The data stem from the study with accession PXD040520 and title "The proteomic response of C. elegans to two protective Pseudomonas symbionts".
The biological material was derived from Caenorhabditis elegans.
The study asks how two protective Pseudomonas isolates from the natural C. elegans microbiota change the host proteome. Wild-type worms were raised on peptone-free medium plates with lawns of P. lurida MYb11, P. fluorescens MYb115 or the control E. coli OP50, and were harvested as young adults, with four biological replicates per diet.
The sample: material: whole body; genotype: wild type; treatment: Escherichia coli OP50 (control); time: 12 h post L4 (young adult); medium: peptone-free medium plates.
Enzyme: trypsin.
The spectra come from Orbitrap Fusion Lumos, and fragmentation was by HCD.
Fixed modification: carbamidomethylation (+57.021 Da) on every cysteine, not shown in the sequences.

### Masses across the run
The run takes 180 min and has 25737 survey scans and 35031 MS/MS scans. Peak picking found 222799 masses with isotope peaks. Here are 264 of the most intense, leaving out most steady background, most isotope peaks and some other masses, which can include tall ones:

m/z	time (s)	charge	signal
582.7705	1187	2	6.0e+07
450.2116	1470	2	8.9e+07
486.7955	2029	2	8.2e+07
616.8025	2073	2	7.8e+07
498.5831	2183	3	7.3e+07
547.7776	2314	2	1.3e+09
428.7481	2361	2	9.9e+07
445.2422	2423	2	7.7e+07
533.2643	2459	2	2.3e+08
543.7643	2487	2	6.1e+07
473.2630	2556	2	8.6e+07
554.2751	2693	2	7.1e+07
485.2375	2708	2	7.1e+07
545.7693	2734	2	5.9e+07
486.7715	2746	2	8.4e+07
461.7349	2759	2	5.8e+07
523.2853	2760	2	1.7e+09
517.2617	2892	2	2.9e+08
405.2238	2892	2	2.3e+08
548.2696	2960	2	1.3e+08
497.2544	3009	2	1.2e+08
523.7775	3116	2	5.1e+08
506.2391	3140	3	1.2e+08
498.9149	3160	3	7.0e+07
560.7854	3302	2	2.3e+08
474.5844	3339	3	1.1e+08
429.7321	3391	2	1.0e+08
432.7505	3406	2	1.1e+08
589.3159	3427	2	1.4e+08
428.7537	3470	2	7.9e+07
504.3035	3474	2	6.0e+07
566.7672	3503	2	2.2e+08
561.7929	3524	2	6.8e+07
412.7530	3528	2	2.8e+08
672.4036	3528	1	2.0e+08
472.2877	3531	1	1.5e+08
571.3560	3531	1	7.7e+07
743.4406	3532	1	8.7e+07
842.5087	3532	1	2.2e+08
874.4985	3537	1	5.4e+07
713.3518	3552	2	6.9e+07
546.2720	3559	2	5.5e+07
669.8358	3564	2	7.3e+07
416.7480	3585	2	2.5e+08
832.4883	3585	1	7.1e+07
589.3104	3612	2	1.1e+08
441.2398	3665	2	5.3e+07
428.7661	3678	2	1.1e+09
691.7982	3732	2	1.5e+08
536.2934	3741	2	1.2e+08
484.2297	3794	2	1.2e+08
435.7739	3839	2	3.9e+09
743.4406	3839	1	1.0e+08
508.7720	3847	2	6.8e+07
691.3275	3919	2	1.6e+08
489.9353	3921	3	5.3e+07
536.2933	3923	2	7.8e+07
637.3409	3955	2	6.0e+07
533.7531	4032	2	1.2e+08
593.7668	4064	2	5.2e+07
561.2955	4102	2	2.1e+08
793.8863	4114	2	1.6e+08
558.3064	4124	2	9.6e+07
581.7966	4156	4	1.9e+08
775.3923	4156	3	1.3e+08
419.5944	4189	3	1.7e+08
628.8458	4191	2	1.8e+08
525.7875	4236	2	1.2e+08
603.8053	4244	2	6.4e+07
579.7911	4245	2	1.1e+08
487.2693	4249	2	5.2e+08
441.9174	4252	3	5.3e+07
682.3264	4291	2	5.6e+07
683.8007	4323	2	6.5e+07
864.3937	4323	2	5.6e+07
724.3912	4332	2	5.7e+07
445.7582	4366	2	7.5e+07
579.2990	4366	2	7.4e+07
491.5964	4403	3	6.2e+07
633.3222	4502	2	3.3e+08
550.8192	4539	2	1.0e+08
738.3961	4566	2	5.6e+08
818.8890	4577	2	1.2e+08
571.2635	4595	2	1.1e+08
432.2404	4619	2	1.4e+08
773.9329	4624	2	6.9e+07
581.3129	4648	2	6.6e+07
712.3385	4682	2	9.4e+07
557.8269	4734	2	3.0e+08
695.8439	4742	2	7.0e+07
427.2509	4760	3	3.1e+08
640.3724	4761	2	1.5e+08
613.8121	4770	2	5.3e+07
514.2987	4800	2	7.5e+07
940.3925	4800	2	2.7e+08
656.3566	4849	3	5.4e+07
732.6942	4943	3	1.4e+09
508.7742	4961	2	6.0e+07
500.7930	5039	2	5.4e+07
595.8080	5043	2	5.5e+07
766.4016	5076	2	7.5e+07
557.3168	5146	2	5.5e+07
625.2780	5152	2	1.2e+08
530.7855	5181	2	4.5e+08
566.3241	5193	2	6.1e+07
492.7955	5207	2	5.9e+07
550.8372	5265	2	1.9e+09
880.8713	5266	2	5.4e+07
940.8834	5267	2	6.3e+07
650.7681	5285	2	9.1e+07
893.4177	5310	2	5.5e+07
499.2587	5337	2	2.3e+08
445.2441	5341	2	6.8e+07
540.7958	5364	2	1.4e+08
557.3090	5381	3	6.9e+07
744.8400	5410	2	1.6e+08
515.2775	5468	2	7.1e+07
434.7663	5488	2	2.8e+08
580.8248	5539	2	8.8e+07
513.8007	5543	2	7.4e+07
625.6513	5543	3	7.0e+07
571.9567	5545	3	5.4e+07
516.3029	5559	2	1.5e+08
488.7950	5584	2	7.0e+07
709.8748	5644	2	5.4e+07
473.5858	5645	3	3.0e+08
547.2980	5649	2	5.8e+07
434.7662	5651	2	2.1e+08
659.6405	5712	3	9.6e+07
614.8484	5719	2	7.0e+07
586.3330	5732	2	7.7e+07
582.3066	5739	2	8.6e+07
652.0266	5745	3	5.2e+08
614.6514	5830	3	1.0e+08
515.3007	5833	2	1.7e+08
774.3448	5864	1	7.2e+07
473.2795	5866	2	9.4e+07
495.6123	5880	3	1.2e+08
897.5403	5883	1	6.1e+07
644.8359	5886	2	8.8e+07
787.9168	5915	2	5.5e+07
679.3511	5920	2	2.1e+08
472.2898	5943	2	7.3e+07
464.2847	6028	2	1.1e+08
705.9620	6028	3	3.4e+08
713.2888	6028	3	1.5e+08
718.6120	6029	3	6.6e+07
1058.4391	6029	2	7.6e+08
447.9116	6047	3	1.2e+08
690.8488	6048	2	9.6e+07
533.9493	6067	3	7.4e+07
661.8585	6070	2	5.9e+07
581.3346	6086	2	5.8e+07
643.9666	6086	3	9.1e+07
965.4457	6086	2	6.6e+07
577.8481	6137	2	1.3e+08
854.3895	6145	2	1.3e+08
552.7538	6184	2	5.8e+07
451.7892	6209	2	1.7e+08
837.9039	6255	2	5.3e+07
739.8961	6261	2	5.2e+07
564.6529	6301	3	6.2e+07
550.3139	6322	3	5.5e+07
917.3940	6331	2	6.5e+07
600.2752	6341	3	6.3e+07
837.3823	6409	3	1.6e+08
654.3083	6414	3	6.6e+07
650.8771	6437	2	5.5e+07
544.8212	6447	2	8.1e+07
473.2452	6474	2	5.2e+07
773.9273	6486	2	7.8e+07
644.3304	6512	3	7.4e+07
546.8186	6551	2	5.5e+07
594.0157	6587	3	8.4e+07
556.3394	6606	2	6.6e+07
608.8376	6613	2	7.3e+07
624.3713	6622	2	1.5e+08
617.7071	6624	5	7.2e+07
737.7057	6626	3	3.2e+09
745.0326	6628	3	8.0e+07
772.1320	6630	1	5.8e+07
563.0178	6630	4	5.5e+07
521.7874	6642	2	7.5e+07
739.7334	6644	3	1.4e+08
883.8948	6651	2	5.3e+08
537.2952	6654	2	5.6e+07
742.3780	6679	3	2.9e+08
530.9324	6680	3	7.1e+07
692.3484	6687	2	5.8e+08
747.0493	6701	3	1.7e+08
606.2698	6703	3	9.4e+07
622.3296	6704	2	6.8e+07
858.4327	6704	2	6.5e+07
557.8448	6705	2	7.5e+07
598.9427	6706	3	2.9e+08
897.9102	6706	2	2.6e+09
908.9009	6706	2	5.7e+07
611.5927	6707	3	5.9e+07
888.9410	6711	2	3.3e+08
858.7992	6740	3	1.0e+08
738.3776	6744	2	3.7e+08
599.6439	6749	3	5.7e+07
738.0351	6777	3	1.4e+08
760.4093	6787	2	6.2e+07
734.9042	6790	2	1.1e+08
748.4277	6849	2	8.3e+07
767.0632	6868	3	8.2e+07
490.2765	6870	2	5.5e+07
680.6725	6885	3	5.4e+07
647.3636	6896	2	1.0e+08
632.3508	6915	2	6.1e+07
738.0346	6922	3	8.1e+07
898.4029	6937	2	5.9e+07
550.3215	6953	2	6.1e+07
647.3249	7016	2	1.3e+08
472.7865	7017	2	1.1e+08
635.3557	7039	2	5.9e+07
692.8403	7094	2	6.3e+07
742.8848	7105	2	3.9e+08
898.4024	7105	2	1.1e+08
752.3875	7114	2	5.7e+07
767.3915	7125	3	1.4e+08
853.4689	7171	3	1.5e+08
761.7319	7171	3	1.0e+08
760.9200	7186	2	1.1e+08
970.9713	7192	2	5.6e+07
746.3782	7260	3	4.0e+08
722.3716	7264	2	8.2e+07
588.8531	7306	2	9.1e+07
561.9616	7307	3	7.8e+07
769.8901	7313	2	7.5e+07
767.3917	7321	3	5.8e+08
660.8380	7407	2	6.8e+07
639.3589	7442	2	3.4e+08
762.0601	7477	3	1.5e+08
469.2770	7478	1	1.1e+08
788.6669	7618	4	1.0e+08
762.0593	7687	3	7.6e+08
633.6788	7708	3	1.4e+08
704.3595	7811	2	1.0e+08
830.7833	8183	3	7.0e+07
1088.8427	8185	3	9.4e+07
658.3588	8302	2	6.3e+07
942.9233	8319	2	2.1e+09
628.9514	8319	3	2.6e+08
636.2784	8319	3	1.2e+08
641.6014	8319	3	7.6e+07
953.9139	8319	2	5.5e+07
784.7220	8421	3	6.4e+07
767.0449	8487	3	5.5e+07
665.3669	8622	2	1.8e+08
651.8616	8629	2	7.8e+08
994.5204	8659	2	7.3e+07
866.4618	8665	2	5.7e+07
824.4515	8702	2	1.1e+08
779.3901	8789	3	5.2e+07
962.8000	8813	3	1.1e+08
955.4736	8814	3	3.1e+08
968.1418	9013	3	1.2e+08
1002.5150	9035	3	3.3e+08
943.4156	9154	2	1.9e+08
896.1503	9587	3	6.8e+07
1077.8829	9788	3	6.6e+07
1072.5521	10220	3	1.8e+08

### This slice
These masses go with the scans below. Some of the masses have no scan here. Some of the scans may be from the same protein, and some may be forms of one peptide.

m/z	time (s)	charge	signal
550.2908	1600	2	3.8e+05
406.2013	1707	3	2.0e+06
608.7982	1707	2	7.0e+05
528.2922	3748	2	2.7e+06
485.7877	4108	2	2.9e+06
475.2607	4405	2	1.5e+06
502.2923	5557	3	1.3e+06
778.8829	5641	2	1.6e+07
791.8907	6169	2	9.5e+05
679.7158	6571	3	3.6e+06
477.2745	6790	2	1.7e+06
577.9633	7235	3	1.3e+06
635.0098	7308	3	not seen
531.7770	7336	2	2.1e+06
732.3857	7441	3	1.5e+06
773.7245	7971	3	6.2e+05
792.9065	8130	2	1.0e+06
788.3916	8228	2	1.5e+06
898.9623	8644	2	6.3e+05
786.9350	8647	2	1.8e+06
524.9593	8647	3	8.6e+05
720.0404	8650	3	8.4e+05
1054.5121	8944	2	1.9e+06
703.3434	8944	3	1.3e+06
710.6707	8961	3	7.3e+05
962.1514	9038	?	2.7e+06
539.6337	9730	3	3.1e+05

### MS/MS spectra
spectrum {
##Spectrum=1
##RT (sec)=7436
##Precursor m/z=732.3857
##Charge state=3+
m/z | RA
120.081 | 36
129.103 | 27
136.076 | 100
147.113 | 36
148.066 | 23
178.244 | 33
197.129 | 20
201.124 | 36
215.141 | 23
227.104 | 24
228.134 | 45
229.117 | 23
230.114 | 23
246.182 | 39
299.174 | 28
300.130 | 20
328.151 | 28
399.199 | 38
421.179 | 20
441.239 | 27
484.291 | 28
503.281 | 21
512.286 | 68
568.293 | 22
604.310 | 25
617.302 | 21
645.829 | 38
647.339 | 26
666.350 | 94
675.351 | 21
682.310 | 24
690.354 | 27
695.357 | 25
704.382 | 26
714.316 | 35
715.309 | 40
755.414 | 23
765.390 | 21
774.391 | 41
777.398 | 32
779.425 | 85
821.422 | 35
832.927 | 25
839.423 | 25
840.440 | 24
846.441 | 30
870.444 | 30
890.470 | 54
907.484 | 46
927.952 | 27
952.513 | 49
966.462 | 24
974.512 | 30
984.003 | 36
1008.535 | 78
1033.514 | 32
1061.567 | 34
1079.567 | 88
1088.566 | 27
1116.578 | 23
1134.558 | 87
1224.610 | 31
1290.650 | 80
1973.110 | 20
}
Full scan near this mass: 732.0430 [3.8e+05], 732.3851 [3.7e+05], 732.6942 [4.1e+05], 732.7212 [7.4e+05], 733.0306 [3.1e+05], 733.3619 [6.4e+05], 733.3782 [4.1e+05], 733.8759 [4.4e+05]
Peaks accounted for: 136.08 = Y immonium | 666.35 = y5 | 1079.57 = y9 | 779.43 = y6 | 1008.54 = y8 | 512.29 = b5 | 890.47 = y7-NH3 | 952.51 = b9 | 907.48 = y7 | 246.18 = y2 | 399.20 = internal-GQNV | 147.11 = y1 | 201.12 = internal-EV-CO | 821.42 = b8-H2O | 1061.57 = y9-H2O | 1224.61 = y10-H2O | 484.29 = a5 | 299.17 = b3 | 328.15 = internal-PET | 129.10 = y1-H2O | 839.42 = b8 | 832.93 = y14-H2O++ | 227.10 = internal-PE | 230.11 = internal-TQ | 229.12 = internal-EV | 215.14 = internal-TL | 503.28 = y4 | 675.35 = y17+++ | 300.13 = internal-GQN | 197.13 = internal-VP
ID: IGQNVPETLYATQLYQEVK as its M+1 isotope - confident, 99%

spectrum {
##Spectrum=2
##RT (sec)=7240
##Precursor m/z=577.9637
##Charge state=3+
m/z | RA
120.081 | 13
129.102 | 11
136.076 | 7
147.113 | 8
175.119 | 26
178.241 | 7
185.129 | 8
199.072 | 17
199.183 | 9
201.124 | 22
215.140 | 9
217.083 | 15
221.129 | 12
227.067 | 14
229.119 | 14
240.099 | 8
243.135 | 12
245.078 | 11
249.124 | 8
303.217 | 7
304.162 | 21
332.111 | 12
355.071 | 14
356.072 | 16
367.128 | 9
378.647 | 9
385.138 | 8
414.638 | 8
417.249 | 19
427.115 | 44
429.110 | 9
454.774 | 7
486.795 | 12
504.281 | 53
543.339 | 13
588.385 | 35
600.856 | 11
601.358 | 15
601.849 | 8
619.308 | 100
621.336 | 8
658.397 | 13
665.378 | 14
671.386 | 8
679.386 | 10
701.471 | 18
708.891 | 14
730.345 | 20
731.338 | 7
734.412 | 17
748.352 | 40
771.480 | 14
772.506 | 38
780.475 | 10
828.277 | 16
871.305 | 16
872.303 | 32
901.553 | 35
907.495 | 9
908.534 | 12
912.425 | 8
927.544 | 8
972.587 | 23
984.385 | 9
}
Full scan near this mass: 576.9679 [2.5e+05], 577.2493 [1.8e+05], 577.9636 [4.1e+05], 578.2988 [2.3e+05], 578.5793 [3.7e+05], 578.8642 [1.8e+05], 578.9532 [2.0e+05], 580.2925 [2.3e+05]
Peaks accounted for: 772.51 = y7 | 588.39 = y5 | 901.55 = y8 | 175.12 = y1 | 972.59 = y9 | 701.47 = y6 | 601.36 = y11++ M+1 | 217.08 = a2 | 665.38 = y12++ | 227.07 = b2-H2O | 708.89 = y13++ | 543.34 = y10++ | 332.11 = internal-SED | 486.80 = y9++ | 245.08 = b2 | 600.86 = y11++ | 385.14 = b4-H2O | 303.22 = y2
ID: EDASEDLAEAITAIKR - confident, 99%

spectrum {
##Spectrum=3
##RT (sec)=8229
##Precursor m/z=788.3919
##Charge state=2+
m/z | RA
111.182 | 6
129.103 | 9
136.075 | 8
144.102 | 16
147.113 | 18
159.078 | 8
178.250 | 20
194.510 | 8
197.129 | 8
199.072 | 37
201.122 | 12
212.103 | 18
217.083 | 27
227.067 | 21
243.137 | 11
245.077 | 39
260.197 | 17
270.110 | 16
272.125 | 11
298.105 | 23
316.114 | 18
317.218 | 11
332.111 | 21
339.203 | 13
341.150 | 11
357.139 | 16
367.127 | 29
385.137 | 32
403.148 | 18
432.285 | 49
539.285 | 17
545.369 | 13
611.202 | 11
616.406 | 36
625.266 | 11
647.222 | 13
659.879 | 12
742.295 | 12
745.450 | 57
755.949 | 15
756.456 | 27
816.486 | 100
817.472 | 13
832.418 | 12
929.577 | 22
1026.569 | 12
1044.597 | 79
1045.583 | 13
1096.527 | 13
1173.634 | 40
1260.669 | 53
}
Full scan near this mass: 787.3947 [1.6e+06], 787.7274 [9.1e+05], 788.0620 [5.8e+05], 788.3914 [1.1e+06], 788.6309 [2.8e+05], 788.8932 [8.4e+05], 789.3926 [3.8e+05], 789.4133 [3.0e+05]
Compared with scan 2, this peptide measures about 156.10 Da lighter. Shared peaks include scan 2's b2. Shifted by that mass: that scan's y2 to 147.11 (y1 here), y5 to 432.29 (y4 here), y6 to 545.37 (y5 here), y7 to 616.41 (y6 here), y8 to 745.45 (y7 here).
Peaks accounted for: 816.49 = y8 | 1044.60 = y10 | 745.45 = y7 | 1260.67 = y12 | 432.29 = y4 | 1173.63 = y11 | 245.08 = b2 | 616.41 = y6 | 385.14 = b4-H2O | 217.08 = a2 | 298.11 = b3-H2O | 929.58 = y9 | 227.07 = b2-H2O | 332.11 = internal-SED | 147.11 = y1 | 403.15 = b4 | 316.11 = b3 | 260.20 = y2 | 647.22 = b6 | 545.37 = y5 | 742.30 = b7-H2O | 272.13 = internal-AEA | 129.10 = y1-H2O | 159.08 = internal-AS
ID: EDASEDLAEAITAIK - confident, 99%

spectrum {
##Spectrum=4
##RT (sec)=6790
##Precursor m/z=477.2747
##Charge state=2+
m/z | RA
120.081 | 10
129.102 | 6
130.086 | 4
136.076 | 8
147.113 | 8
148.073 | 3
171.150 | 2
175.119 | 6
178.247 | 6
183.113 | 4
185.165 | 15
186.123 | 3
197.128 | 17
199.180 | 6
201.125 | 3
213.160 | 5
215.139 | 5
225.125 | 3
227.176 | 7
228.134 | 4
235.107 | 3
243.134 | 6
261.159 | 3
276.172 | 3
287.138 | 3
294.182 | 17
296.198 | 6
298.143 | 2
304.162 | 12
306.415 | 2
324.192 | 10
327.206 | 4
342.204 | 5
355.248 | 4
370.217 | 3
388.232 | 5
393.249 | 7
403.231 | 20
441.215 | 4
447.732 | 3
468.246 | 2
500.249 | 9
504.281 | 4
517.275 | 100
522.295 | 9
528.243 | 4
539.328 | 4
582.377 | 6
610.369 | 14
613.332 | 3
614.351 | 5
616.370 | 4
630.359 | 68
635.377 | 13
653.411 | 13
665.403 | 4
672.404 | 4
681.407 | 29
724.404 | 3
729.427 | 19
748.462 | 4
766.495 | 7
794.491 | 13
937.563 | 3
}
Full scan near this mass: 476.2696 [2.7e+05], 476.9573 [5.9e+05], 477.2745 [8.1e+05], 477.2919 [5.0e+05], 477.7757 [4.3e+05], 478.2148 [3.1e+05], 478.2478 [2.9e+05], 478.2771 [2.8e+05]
Peaks accounted for: 517.28 = y4 | 630.36 = y5 | 403.23 = y3 | 729.43 = y6 | 197.13 = a2 | 185.17 = internal-IV-CO | 304.16 = y2 | 324.19 = b3 | 500.25 = y4-NH3 | 296.20 = a3 | 213.16 = internal-IV | 327.21 = internal-VIN | 228.13 = internal-IN | 613.33 = y5-NH3 | 287.14 = y2-NH3 | 225.13 = b2
ID: [-17.0265]-QIVINVRE - confident, 99%
Another precursor seems to contribute: VVRPSAALLEVFK (3+), giving 147.11 = y1 | 294.18 = y2 | 355.25 = b3 | 393.25 = y3 | 522.30 = y4 | 539.33 = b5 | 610.37 = b6 | 635.38 = y5 | 681.41 = b7 | 748.46 = y6 | 794.49 = b8

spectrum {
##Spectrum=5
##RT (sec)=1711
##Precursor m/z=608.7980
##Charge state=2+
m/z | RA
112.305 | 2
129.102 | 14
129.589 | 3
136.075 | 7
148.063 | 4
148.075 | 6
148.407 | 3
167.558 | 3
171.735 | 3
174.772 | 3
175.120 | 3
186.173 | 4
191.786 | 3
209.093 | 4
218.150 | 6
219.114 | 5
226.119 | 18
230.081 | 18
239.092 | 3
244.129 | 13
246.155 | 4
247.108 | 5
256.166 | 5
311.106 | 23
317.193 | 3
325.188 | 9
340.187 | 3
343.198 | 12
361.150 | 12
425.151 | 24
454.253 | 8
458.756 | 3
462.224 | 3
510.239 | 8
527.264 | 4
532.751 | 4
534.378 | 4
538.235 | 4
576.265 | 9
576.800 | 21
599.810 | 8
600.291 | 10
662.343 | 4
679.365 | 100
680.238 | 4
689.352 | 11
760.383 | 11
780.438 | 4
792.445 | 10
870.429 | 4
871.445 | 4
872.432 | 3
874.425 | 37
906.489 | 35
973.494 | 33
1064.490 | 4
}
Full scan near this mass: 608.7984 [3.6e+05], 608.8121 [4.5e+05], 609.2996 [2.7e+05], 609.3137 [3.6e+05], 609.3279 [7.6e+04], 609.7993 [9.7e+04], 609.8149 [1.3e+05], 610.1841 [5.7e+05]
Peaks accounted for: 679.37 = y6 | 906.49 = y8 | 425.15 = b3 | 311.11 = b2 | 576.80 = prec-CH4SO++ | 226.12 = internal-PQ | 361.15 = b3-CH4SO | 600.29 = prec-NH3++ | 792.45 = y7 | 325.19 = internal-NLP | 454.25 = y4 | 510.24 = a4 | 136.08 = Y immonium | 247.11 = b2-CH4SO | 538.24 = b4 | 246.16 = y2 | 527.26 = y9++ | 662.34 = y6-NH3 | 317.19 = y3 | 340.19 = y6++ | 175.12 = y1
ID: YM[+15.9949]NLPQHAAR - confident, 99%
Another precursor seems to contribute: DKVNALNDEAK (2+), giving 218.15 = y2 | 244.13 = b2 | 343.20 = b3 | 462.22 = y4 | 576.27 = y5 | 689.35 = y6 | 760.38 = y7 | 870.43 = b8 | 874.43 = y8 | 973.49 = y9

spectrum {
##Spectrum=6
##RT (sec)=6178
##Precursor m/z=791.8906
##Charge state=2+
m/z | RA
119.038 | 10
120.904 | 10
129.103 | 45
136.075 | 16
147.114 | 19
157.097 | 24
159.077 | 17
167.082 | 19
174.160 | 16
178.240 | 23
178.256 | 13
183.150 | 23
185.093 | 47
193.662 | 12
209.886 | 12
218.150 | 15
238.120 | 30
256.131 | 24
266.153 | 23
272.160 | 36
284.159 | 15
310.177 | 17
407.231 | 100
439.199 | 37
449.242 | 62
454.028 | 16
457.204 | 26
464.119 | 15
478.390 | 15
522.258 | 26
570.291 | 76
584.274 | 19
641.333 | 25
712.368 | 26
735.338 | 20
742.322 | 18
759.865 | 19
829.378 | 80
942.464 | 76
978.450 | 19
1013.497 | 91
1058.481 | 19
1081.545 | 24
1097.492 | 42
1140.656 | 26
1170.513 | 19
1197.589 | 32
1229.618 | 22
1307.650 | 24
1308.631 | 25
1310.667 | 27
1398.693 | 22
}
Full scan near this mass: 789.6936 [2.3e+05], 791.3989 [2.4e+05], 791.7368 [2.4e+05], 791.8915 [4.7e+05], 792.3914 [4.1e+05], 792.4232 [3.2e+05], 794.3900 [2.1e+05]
Peaks accounted for: 407.23 = y3 | 1013.50 = y9 | 829.38 = y7 | 942.46 = y8 | 570.29 = b6 | 185.09 = b2 | 129.10 = y1-H2O | 439.20 = b5-H2O | 272.16 = internal-AIS | 238.12 = b3-H2O | 457.20 = b5 | 522.26 = y4 | 641.33 = b7 | 157.10 = a2 | 256.13 = b3 | 1398.69 = y13 | 167.08 = b2-H2O | 147.11 = y1 | 159.08 = internal-SA | 310.18 = y2 | 136.08 = Y immonium
ID: [+26.0157]-ASASNLAISGYDPYK - fairly confident, 90%

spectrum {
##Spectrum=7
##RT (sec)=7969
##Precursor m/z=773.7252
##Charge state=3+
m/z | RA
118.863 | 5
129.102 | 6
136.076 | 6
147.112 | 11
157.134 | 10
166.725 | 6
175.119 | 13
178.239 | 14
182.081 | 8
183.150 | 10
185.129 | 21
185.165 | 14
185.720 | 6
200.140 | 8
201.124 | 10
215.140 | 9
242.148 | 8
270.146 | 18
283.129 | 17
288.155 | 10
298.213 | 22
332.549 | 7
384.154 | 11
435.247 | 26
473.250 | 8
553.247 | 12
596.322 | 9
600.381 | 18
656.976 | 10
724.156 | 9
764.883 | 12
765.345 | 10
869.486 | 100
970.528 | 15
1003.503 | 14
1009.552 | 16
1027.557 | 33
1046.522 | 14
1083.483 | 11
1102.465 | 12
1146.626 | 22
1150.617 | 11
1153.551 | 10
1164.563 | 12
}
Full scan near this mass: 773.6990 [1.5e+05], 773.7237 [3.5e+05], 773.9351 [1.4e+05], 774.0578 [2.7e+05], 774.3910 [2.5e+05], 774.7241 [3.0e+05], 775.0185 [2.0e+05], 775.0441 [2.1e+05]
Peaks accounted for: 869.49 = y8 | 1027.56 = y10 | 435.25 = y8++ | 298.21 = b3 | 185.13 = b2 | 600.38 = y5 | 1009.55 = y10-H2O | 970.53 = y9 | 175.12 = y1 | 157.13 = a2
ID: ALLAGFAGACGGM[+15.9949]VGTPGDLVNVR - fairly confident, 90%

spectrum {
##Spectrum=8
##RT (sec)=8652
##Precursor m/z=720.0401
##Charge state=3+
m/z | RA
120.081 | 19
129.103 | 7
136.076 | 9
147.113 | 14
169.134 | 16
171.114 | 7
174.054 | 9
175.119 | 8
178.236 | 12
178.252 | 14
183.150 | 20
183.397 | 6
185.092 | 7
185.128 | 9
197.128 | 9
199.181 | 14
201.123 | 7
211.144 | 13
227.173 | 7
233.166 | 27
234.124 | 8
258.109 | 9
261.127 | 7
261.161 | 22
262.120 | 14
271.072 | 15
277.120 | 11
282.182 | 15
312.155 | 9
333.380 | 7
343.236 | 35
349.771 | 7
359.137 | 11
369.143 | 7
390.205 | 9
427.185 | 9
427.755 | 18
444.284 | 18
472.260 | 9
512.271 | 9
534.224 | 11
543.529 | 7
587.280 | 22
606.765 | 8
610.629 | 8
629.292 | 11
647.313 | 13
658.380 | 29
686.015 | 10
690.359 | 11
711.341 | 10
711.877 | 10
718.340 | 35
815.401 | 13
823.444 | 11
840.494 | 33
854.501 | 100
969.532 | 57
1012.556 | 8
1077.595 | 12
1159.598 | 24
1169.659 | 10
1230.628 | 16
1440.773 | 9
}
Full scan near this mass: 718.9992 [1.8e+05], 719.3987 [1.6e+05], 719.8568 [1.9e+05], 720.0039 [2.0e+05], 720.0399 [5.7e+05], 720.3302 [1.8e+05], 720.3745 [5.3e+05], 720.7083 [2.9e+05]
Peaks accounted for: 854.50 = y8 | 969.53 = y9 | 718.34 = b7 | 343.24 = y3 | 658.38 = y6 | 233.17 = a2 | 1159.60 = y10 | 261.16 = b2 | 183.15 = internal-PI-CO | 120.08 = F immonium | 444.28 = y4 | 427.76 = y8++ | 169.13 = internal-PV-CO | 1230.63 = y11 | 282.18 = internal-API | 262.12 = internal-AW[+3.9949] | 147.11 = y1 | 647.31 = b6 | 211.14 = internal-PI | 815.40 = b8 | 277.12 = internal-FE | 629.29 = b6-H2O | 258.11 = internal-AAD | 512.27 = internal-PVDVT | 427.19 = internal-DPVD | 390.21 = b3 | 197.13 = internal-PV | 472.26 = internal-PIAW[+3.9949] | 312.16 = internal-DPV | 1440.77 = y13 | 185.13 = internal-IA | 234.12 = internal-AW[+3.9949]-CO | 129.10 = y1-H2O | 201.12 = internal-VT
ID: IFEAADAPIAW[+3.9949]DPVDVTPVK - fairly confident, 90%

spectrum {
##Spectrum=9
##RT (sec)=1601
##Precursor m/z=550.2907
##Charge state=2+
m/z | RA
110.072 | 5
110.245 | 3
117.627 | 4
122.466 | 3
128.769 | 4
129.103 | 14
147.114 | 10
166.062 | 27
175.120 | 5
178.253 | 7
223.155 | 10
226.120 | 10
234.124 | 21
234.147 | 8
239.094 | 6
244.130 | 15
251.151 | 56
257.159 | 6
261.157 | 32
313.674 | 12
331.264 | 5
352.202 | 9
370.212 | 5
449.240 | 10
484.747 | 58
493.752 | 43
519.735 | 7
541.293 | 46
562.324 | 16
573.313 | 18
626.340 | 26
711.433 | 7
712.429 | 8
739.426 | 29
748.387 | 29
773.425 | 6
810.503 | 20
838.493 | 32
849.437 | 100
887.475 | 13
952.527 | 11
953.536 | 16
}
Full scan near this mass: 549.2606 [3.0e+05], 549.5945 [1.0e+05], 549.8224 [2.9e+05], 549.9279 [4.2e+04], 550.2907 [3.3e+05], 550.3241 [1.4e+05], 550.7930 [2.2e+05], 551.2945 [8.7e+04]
Peaks accounted for: 849.44 = y9 | 484.75 = y10-H2O++ | 251.15 = b2 | 541.29 = prec-H2O++ | 493.75 = y10++ | 748.39 = y8 | 562.32 = y6 | 129.10 = y1-H2O | 223.16 = a2 | 147.11 = y1 | 449.24 = y5 | 352.20 = b3 | 234.15 = y2 | 110.07 = H immonium
ID: IHTADIGGTSK - confident, 99%

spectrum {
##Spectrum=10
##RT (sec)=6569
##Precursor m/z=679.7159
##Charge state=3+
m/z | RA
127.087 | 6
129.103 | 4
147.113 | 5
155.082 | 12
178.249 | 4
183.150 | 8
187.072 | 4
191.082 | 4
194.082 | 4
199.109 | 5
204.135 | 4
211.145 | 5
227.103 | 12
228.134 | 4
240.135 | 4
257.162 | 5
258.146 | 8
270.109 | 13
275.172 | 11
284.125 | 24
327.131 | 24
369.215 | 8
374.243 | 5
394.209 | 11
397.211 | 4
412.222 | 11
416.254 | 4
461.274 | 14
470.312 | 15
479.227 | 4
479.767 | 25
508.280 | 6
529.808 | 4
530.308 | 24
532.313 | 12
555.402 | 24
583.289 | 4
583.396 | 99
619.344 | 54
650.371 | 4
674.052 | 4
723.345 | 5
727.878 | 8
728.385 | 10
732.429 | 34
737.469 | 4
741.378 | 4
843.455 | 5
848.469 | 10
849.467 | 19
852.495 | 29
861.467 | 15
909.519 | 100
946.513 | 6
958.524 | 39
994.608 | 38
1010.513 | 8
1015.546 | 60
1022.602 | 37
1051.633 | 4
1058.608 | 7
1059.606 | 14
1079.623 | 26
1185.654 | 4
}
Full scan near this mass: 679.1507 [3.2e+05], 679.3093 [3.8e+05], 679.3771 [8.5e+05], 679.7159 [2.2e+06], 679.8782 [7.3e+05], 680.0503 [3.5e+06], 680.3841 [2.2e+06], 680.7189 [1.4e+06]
Peaks accounted for: 909.52 = b9 | 583.40 = b5 | 1015.55 = y10 | 619.34 = y6 | 958.52 = y9 | 994.61 = a10 | 1022.60 = b10 | 732.43 = y7 | 852.50 = b8 | 1079.62 = b11 | 479.77 = y9++ | 327.13 = internal-PGDG | 555.40 = a5 | 284.13 = internal-GPE | 861.47 = y8 | 470.31 = b4 | 461.27 = y4 | 270.11 = internal-PGD | 227.10 = internal-PE | 532.31 = y5 | 155.08 = internal-PG | 275.17 = y2 | 728.39 = y15++ M+1 | 727.88 = y15++ | 183.15 = internal-IP-CO | 258.15 = y2-NH3 | 127.09 = internal-PG-CO | 508.28 = y10++ | 374.24 = y3 | 199.11 = internal-PE-CO | 211.15 = internal-IP | 257.16 = y2-H2O | 147.11 = y1 | 843.46 = y8-H2O | 737.47 = b7 | 1051.63 = a11 | 129.10 = y1-H2O | 1185.65 = y12 | 397.21 = internal-IGPE | 228.13 = internal-VQ
ID: RVTLIPGDGIGPEISASVQK - confident, 99%

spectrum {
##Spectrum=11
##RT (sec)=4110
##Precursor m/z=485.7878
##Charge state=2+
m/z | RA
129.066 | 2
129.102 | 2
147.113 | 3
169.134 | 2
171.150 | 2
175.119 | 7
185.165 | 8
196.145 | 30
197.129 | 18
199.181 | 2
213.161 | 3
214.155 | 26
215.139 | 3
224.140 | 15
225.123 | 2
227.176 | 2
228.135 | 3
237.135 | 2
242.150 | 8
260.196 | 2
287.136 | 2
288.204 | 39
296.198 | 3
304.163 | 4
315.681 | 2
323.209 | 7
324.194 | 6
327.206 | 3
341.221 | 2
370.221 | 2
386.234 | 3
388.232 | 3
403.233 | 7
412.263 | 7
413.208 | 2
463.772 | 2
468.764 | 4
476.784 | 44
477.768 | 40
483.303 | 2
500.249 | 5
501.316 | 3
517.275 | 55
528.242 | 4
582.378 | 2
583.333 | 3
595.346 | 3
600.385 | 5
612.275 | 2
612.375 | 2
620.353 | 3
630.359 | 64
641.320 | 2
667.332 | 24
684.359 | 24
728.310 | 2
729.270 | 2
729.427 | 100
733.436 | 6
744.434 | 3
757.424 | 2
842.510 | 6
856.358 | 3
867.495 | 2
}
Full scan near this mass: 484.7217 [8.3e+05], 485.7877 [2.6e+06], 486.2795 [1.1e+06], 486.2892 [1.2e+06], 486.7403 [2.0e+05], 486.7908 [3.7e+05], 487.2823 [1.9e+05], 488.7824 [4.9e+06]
Relative to scan 4, the neutral mass is about 17.03 Da heavier. The peaks in common include scan 4's y2, y3, y4, y5 and y6. Moved by the same mass: that scan's b2 to 242.15, b3 to 341.22.
Peaks accounted for: 729.43 = y6 | 630.36 = y5 | 517.28 = y4 | 476.78 = prec-H2O++ | 214.16 = a2 | 224.14 = b2-H2O | 185.17 = internal-IV-CO | 242.15 = b2 | 403.23 = y3 | 323.21 = b3-H2O | 412.26 = b7++ | 324.19 = b3-NH3 | 842.51 = y7 | 500.25 = y4-NH3 | 304.16 = y2 | 213.16 = internal-IV | 228.14 = internal-IN | 327.21 = internal-VIN | 287.14 = y2-NH3 | 315.68 = y5++ | 483.30 = internal-INVR | 370.22 = internal-NVR | 225.12 = b2-NH3 | 341.22 = b3
ID: QIVINVRE - confident, 99%

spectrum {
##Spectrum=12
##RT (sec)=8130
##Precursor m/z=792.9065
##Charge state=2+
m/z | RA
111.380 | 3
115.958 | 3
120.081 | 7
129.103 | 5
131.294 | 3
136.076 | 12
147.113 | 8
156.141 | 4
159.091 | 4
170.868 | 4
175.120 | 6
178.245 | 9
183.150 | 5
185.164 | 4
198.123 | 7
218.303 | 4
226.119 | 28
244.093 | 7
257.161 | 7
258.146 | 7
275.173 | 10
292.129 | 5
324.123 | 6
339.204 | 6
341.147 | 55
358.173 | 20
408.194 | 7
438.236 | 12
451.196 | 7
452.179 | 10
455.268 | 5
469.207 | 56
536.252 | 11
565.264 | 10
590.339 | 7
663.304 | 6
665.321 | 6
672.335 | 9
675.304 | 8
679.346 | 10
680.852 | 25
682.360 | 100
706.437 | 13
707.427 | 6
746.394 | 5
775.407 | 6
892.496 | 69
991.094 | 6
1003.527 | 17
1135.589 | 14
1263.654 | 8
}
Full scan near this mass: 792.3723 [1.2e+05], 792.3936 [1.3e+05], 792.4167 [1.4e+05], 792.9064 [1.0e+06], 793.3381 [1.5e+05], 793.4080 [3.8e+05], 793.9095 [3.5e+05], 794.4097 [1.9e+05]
Peaks accounted for: 682.36 = y5 | 892.50 = y7 | 469.21 = internal-PQDQ | 341.15 = internal-PQD | 226.12 = internal-PQ | 680.85 = y11++ | 1003.53 = y8-NH3 | 1135.59 = y9 | 438.24 = y3 | 136.08 = Y immonium | 536.25 = internal-PFYQ | 679.35 = internal-PQDQPL | 275.17 = y2 | 565.26 = b5 | 672.34 = y11-NH3++ | 147.11 = y1 | 198.12 = internal-PQ-CO | 120.08 = F immonium | 408.19 = internal-PFY | 244.09 = internal-QD | 257.16 = y2-H2O | 258.15 = y2-NH3 | 339.20 = internal-LPQ | 129.10 = y1-H2O | 455.27 = internal-PLPF | 292.13 = internal-YQ | 746.39 = internal-PLPFYQ
ID: [-17.0265]-QLPQDQPLPFYQK - confident, 99%

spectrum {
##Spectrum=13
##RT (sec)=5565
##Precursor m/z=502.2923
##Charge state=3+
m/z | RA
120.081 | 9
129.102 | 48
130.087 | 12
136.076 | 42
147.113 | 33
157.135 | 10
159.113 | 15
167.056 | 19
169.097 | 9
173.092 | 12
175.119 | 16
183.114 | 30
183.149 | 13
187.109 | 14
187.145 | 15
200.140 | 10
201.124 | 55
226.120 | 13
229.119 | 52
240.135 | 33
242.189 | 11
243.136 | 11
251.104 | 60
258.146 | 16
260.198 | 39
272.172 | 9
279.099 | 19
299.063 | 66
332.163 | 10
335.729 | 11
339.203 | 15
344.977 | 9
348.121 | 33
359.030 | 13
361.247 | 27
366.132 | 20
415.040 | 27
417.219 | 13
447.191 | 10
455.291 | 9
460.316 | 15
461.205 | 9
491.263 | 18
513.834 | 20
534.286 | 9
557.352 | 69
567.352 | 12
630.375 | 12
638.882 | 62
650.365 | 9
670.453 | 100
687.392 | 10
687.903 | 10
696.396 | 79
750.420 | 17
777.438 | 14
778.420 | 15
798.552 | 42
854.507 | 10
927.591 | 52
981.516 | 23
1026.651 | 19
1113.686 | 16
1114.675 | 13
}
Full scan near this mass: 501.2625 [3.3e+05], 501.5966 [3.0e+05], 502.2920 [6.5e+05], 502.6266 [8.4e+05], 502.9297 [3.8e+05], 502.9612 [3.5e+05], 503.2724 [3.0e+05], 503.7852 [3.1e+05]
Peaks accounted for: 670.45 = y6 | 696.40 = y12++ | 557.35 = y10++ | 638.88 = y11++ | 251.10 = internal-YS | 201.12 = a2 | 927.59 = y8 | 229.12 = b2 | 129.10 = y1-H2O | 136.08 = Y immonium | 798.55 = y7 | 260.20 = y2 | 240.14 = internal-EK-H2O | 147.11 = y1 | 348.12 = internal-DYS-H2O | 361.25 = y3 | 513.83 = y9++ | 366.13 = internal-DYS | 279.10 = internal-DY | 1026.65 = y9 | 258.15 = internal-EK | 1113.69 = y10 | 460.32 = y4 | 159.11 = internal-SV-CO | 187.11 = internal-SV | 130.09 = y1-NH3 | 630.38 = y11-NH3++ | 242.19 = y2-H2O | 335.73 = y6++ | 687.39 = y12-H2O++ | 169.10 = internal-SV-H2O | 461.21 = b4-H2O | 455.29 = y8-H2O++
ID: LDYSVEKPIVTIK - confident, 99%

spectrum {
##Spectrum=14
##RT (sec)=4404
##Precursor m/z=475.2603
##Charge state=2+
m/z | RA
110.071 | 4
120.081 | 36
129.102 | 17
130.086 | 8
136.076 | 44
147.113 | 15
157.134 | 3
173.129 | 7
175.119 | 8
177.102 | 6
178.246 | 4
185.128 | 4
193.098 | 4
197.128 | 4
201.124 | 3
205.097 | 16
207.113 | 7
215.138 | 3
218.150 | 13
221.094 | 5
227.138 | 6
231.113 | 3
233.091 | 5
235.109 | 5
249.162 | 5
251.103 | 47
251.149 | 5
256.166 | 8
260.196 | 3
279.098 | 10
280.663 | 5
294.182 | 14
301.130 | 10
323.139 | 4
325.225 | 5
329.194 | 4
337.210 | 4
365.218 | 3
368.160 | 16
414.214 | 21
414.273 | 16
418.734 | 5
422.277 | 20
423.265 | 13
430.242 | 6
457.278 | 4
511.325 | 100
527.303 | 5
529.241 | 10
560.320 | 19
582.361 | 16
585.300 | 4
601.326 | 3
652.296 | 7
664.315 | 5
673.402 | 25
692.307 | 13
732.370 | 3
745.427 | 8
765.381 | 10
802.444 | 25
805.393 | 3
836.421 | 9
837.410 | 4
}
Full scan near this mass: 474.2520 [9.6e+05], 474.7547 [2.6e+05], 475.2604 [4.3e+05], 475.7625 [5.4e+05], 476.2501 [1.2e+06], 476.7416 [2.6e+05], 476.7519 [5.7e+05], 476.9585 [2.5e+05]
Peaks accounted for: 511.33 = y5 | 136.08 = Y immonium | 120.08 = F immonium | 802.44 = y8 | 422.28 = internal-PPVK | 368.16 = b3 | 582.36 = y6 | 205.10 = b2 | 414.27 = y4 | 294.18 = internal-PPV | 218.15 = y2 | 256.17 = y5++ | 745.43 = y7 | 207.11 = internal-YA-CO | 177.10 = a2 | 235.11 = internal-YA | 325.23 = internal-PVK | 221.09 = internal-GY | 193.10 = internal-GY-CO | 197.13 = internal-PV | 732.37 = b7 | 365.22 = internal-APPV | 201.12 = y2-NH3
ID: FGYAPPVKA - confident, 99%
Another precursor seems to contribute: DYLHYIK (2+), giving 147.11 = y1 | 260.20 = y2 | 279.10 = b2 | 529.24 = b4 | 560.32 = y4 | 673.40 = y5 | 692.31 = b5 | 805.39 = b6

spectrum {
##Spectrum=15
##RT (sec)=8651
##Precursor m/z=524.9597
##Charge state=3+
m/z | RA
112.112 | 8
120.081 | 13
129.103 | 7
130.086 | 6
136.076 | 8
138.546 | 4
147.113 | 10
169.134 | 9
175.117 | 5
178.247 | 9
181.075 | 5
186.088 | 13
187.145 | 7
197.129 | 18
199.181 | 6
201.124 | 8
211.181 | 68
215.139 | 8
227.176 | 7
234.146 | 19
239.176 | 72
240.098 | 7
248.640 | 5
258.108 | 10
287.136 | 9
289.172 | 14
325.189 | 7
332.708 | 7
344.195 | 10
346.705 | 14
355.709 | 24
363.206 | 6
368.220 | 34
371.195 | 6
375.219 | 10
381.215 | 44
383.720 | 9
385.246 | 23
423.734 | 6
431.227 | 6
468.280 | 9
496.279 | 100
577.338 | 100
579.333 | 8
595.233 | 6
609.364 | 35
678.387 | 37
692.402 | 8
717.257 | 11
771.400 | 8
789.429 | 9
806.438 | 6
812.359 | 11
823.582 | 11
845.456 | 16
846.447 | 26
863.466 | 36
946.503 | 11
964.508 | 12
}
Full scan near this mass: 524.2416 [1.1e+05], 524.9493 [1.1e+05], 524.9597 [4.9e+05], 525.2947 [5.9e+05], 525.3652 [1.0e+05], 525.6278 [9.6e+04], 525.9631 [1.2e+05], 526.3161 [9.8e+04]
Peaks accounted for: 496.28 = b4 | 577.34 = y5 | 239.18 = b2 | 211.18 = a2 | 381.22 = y3 | 678.39 = y6 | 863.47 = y8 | 609.36 = b5 | 368.22 = b3 | 846.45 = y8-NH3 | 234.15 = y2 | 197.13 = internal-PV | 845.46 = y8-H2O | 289.17 = y5++ | 186.09 = internal-GQ | 120.08 = F immonium | 964.51 = y9 | 946.50 = y9-H2O | 147.11 = y1 | 258.11 = internal-EQ | 344.20 = internal-PVF | 169.13 = internal-PV-CO | 287.14 = internal-TGQ | 468.28 = a4 | 215.14 = internal-LT | 692.40 = b6-H2O | 187.15 = internal-LT-CO | 129.10 = y1-H2O | 240.10 = internal-EQ-H2O | 130.09 = y1-NH3 | 806.44 = y7 | 431.23 = internal-PVFS | 363.21 = y3-H2O | 371.20 = internal-LEQ
ID: [+26.0157]-VLEQLTGQTPVFSK - fairly confident, 85%

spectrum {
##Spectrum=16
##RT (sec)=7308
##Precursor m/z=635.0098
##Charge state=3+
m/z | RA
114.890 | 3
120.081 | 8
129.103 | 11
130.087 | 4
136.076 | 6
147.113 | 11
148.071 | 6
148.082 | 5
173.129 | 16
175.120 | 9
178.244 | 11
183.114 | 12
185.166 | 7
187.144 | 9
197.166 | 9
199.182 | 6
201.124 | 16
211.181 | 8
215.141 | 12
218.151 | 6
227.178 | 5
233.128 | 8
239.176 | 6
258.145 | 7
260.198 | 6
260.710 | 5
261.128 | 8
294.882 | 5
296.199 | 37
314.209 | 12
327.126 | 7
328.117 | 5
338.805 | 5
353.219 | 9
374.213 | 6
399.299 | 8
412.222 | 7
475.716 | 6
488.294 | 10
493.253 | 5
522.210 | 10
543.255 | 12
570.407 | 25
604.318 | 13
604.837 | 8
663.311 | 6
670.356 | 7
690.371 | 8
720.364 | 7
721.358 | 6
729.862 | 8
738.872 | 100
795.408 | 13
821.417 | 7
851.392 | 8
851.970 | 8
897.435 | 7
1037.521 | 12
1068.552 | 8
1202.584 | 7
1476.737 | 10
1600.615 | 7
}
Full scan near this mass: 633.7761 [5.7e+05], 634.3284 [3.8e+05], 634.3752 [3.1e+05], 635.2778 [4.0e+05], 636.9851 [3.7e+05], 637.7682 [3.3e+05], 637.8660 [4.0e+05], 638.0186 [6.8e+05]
Peaks accounted for: 738.87 = y15++ | 296.20 = b3-H2O | 201.12 = b2 | 173.13 = a2 | 604.32 = y12++ | 795.41 = y16++ | 183.11 = b2-H2O | 215.14 = internal-TL | 1037.52 = y10 | 314.21 = b3 | 129.10 = y1-H2O | 147.11 = y1 | 1476.74 = y15 | 187.14 = internal-TL-CO | 851.97 = y17++ | 729.86 = y15-H2O++ | 258.15 = y2-NH3 | 199.18 = internal-LI-CO | 227.18 = internal-LI | 130.09 = y1-NH3
ID: VTLIPGDGIGPEISASVQK and a sodium ion in place of a proton (+21.982 Da), position not fixed by the fragments - tentative, 40%

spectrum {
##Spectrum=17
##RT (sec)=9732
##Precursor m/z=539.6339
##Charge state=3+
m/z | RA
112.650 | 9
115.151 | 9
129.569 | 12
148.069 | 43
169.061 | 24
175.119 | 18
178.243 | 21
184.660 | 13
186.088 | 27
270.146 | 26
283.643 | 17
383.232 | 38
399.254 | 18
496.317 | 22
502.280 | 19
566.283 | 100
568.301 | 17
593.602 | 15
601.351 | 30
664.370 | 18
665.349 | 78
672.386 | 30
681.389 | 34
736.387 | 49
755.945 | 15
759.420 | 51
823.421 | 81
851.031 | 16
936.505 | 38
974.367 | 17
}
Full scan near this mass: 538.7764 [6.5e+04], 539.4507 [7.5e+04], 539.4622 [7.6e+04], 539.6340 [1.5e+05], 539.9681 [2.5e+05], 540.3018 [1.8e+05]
Peaks accounted for: 566.28 = y4 | 823.42 = y7 | 665.35 = y5 | 759.42 = y7-CH4SO | 736.39 = y6 | 383.23 = internal-PTAL | 936.51 = y8 | 681.39 = b7 | 601.35 = y5-CH4SO | 672.39 = y6-CH4SO | 186.09 = b2 | 270.15 = internal-PTA | 169.06 = b2-NH3 | 496.32 = internal-PTALL | 502.28 = y4-CH4SO | 664.37 = b7-NH3 | 175.12 = y1 | 568.30 = b6 | 283.64 = y4++
ID: ANPTALLLSAVMM[+15.9949]LR - leaning, 65% or ANPTALLLSAVM[+15.9949]MLR - doubtful, 30%
Positional isomers that this scan does not fully resolve.

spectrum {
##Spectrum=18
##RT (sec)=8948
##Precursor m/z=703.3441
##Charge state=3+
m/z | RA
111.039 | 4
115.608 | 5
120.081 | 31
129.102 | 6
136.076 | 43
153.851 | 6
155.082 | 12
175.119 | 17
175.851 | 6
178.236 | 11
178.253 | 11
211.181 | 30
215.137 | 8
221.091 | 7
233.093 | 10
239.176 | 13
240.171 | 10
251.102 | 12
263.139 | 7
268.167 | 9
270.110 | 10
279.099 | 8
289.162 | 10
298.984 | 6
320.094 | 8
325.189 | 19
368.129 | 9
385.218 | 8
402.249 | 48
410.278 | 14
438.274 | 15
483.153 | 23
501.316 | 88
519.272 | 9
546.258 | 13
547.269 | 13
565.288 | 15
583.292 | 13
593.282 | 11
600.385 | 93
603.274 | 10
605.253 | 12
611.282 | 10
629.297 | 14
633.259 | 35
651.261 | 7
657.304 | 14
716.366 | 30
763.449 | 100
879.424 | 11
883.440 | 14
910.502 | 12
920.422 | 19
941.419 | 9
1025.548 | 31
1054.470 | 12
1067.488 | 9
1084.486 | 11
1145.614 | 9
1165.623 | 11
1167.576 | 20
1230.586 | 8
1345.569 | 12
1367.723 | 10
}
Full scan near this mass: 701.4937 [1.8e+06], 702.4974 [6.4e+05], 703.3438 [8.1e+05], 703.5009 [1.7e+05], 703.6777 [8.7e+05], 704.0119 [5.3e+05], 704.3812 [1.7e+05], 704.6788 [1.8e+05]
Peaks accounted for: 763.45 = y6 | 600.39 = y5 | 501.32 = y4 | 402.25 = y3 | 136.08 = Y immonium | 120.08 = F immonium | 1025.55 = y8 | 716.37 = b7 | 483.15 = internal-YGM[+15.9949]D | 325.19 = internal-PGIG | 175.12 = y1 | 438.27 = internal-PGIGI | 546.26 = b5 | 251.10 = a2 | 910.50 = y7 | 155.08 = internal-PG | 1345.57 = b12 | 879.42 = b8 | 289.16 = y2 | 603.27 = b6 | 270.11 = internal-DPG | 368.13 = internal-YGM[+15.9949] | 268.17 = internal-PGI | 385.22 = y3-NH3 | 279.10 = b2 | 320.09 = internal-GM[+15.9949]D | 263.14 = internal-YV | 221.09 = internal-YG
ID: YDPGIGIYGM[+15.9949]DFYVVLNR - confident, 99%

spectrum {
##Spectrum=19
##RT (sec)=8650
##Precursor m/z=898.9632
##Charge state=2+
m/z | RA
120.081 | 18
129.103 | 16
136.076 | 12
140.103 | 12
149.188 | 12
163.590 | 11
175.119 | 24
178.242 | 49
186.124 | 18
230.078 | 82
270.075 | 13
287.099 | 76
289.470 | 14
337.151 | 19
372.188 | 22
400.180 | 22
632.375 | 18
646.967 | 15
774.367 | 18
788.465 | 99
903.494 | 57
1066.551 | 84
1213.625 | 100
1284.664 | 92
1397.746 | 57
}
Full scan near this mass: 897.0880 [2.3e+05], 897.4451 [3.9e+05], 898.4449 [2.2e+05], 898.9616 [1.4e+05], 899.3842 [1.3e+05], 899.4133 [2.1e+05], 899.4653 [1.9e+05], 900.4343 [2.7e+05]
Peaks accounted for: 1213.63 = y11 | 788.47 = y8 | 1284.66 = y12 | 1066.55 = y10 | 230.08 = b2 | 287.10 = b3 | 1397.75 = y13 | 903.49 = y9 | 175.12 = y1 | 372.19 = a4 | 400.18 = b4 | 120.08 = F immonium | 632.38 = y6 | 270.08 = b3-NH3 | 136.08 = Y immonium
ID: NDGILAFYN[+0.9840]GVSASVLR - confident, 99%

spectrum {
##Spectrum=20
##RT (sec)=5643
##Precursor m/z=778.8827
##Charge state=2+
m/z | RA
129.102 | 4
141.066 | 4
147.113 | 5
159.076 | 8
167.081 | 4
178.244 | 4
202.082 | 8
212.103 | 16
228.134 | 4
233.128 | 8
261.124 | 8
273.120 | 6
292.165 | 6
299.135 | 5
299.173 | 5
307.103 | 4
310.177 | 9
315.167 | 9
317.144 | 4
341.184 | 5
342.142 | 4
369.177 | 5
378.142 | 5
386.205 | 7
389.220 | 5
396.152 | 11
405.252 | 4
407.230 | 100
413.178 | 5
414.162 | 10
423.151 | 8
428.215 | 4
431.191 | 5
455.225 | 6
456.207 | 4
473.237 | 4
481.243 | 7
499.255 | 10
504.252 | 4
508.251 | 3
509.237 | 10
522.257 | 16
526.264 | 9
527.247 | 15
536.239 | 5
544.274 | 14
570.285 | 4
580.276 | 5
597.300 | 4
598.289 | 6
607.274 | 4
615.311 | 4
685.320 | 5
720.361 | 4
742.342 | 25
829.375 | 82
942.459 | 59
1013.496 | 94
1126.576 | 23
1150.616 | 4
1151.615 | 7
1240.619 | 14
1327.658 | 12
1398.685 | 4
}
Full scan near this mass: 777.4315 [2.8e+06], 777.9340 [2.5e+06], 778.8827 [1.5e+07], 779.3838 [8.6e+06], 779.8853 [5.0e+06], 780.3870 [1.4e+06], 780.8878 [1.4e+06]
Relative to scan 6, this peptide measures about 26.02 Da lighter. Recurring here: scan 6's y1, y2, y3, y4, y7, y8, y9 and y13. Shifted by that mass: scan 6's b2 to 159.08, b5 to 431.19, b6 to 544.27, b7 to 615.31.
Peaks accounted for: 407.23 = y3 | 1013.50 = y9 | 829.38 = y7 | 942.46 = y8 | 742.34 = y6 | 1126.58 = y10 | 522.26 = y4 | 212.10 = b3-H2O | 527.25 = b6-NH3 | 544.27 = b6 | 1240.62 = y11 | 1327.66 = y12 | 414.16 = b5-NH3 | 526.26 = b6-H2O | 310.18 = y2 | 315.17 = internal-SNL | 202.08 = internal-SN | 233.13 = internal-PY-CO | 261.12 = internal-PY | 159.08 = b2 | 423.15 = internal-SGYD | 386.21 = internal-ASNL | 598.29 = b7-NH3 | 273.12 = internal-ASN | 292.17 = y2-H2O | 147.11 = y1 | 389.22 = y3-H2O | 299.17 = internal-NLA | 413.18 = b5-H2O | 685.32 = y5 | 299.14 = b4-H2O | 431.19 = b5 | 1398.69 = y13 | 228.13 = internal-NL | 597.30 = b7-H2O | 129.10 = y1-H2O | 317.14 = b4 | 141.07 = b2-H2O | 615.31 = b7
ID: ASASNLAISGYDPYK - confident, 99%

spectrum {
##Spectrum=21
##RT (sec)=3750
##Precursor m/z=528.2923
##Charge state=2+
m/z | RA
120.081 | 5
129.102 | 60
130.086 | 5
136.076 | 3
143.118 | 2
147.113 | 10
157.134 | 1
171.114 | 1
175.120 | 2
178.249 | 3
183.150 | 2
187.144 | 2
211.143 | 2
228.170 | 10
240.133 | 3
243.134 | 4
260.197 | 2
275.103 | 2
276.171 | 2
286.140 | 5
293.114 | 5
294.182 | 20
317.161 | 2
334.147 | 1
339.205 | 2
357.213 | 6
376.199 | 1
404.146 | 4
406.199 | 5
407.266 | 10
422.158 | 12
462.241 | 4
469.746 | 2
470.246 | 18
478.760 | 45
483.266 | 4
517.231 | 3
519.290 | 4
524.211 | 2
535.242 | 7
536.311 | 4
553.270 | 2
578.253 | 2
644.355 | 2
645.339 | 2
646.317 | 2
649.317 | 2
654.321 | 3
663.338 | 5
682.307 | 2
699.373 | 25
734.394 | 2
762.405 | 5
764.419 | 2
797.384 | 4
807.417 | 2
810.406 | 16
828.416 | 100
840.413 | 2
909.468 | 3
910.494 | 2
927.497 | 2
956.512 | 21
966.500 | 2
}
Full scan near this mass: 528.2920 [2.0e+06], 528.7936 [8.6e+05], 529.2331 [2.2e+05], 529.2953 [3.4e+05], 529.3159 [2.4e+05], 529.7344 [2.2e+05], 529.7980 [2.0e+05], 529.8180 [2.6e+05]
Peaks accounted for: 828.42 = y6 | 129.10 = y1-H2O | 478.76 = y7++ | 699.37 = y5 | 956.51 = y7 | 294.18 = y2 | 470.25 = y7-NH3++ | 810.41 = y6-H2O | 422.16 = internal-EYE | 147.11 = y1 | 228.17 = b2 | 407.27 = y3 | 535.24 = internal-EYEL | 357.21 = b3 | 762.41 = b6 | 293.11 = internal-EY | 406.20 = y6-NH3++ | 120.08 = F immonium | 130.09 = y1-NH3 | 404.15 = internal-EYE-H2O | 243.13 = internal-EL | 519.29 = prec-H2O++ | 536.31 = y4 | 136.08 = Y immonium | 909.47 = b7 | 211.14 = b2-NH3 | 339.21 = b3-H2O | 649.32 = b5 | 553.27 = internal-YELF | 275.10 = internal-EY-H2O | 276.17 = y2-H2O
ID: VKEYELFK - confident, 99%

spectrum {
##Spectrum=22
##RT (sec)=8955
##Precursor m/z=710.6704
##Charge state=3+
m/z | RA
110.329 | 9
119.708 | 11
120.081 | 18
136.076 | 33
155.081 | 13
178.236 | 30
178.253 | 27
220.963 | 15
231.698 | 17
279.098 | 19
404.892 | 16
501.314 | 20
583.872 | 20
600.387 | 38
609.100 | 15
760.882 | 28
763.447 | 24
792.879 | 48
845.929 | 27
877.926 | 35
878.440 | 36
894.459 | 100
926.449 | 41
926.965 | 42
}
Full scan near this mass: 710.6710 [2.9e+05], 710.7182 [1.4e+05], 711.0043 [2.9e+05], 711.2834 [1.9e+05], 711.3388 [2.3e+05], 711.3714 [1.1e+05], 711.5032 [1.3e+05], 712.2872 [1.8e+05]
Peaks accounted for: 894.46 = y16-CH4SO++ | 792.88 = y13++ | 926.45 = y16++ | 600.39 = y5 | 877.93 = y15++ | 136.08 = Y immonium | 760.88 = y13-CH4SO++ | 845.93 = y15-CH4SO++ | 763.45 = y6 | 501.31 = y4 | 279.10 = b2 | 120.08 = F immonium | 155.08 = internal-PG
ID: YDPGIGIYGM[+15.9949]DFYVVLNR, carrying a sodium ion in place of a proton (+21.982 Da) at an undetermined site - doubtful, 35% or YDP[+15.9949]GIGIYGMDFYVVLNR with a sodium ion in place of a proton (+21.982 Da) (unlocalised) - doubtful, 5%
Positional isomers that this scan does not fully resolve.

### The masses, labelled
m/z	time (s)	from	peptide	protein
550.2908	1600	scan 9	IHTADIGGTSK	idhg-1
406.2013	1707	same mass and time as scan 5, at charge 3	YM[+15.9949]NLPQHAAR	idha-1
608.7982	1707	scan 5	YM[+15.9949]NLPQHAAR	idha-1
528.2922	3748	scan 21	VKEYELFK	rpl-11.1
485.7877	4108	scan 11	QIVINVRE	vha-19
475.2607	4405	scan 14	FGYAPPVKA	slc-25a10
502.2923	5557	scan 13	LDYSVEKPIVTIK	xdh-1
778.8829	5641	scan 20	ASASNLAISGYDPYK	vha-19
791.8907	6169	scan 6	[+26.0157]-ASASNLAISGYDPYK	vha-19
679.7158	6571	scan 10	RVTLIPGDGIGPEISASVQK	idha-1
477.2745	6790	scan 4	[-17.0265]-QIVINVRE	vha-19
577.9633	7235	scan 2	EDASEDLAEAITAIKR	idhg-1
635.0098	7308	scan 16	VTLIPGDGIGPEISASVQK with a sodium ion in place of a proton (+21.982 Da) (unlocalised) (only a guess)	idha-1, if the peptide is right
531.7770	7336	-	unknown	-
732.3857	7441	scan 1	IGQNVPETLYATQLYQEVK as its M+1 isotope	xdh-1
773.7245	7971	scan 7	ALLAGFAGACGGM[+15.9949]VGTPGDLVNVR	slc-25a10
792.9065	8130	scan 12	[-17.0265]-QLPQDQPLPFYQK	slc-25a10
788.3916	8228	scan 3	EDASEDLAEAITAIK	idhg-1
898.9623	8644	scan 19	NDGILAFYN[+0.9840]GVSASVLR	slc-25a10
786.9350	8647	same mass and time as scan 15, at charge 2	[+26.0157]-VLEQLTGQTPVFSK	rpl-11.1 (or a close relative)
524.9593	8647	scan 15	[+26.0157]-VLEQLTGQTPVFSK	rpl-11.1 (or a close relative)
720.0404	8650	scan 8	IFEAADAPIAW[+3.9949]DPVDVTPVK	idha-1
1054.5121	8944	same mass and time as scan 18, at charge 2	YDPGIGIYGM[+15.9949]DFYVVLNR	rpl-11.1
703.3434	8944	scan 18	YDPGIGIYGM[+15.9949]DFYVVLNR	rpl-11.1
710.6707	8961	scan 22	YDPGIGIYGM[+15.9949]DFYVVLNR + a sodium ion in place of a proton (+21.982 Da) (site open) (only a guess)	rpl-11.1, if the peptide is right
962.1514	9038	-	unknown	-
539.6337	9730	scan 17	ANPTALLLSAVMM[+15.9949]LR (site uncertain)	idha-1

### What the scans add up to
- Scans 1 and 13: 2 peptides of xanthine dehydrogenase (xdh-1, O17892). These scans cover residues 569-587 and 709-721 of its 1358 residues.
- Scans 2, 3 and 9: 3 peptides of Isocitrate dehydrogenase [NAD] subunit, mitochondrial (idhg-1, Q20049). These scans cover residues 92-107 and 363-373 of its 396 residues.
- Scans 4, 6, 11 and 20: 2 peptides of V-type proton ATPase subunit S1 (vha-19, Q9TYW1). These scans cover residues 305-319 and 444-451 of its 451 residues.
- Scans 5, 8, 10 and 17: 4 peptides of Probable isocitrate dehydrogenase [NAD] subunit alpha, mitochondrial (idha-1, Q93714). These scans cover residues 26-65 and 294-318 of its 358 residues. Scan 16 may belong here too.
- Scans 7, 12, 14 and 19: 4 peptides of Mitochondrial dicarboxylate carrier (slc-25a10, G5EE96). These scans cover residues 56-72, 90-126 and 282-290 of its 290 residues.
- Scans 15, 18 and 21: 3 peptides of Large ribosomal subunit protein uL5A (rpl-11.1, Q94300). These scans cover residues 46-59, 96-103 and 126-143 of its 196 residues. 1 of the peptides could also come from a close relative. Scan 22 may belong here too.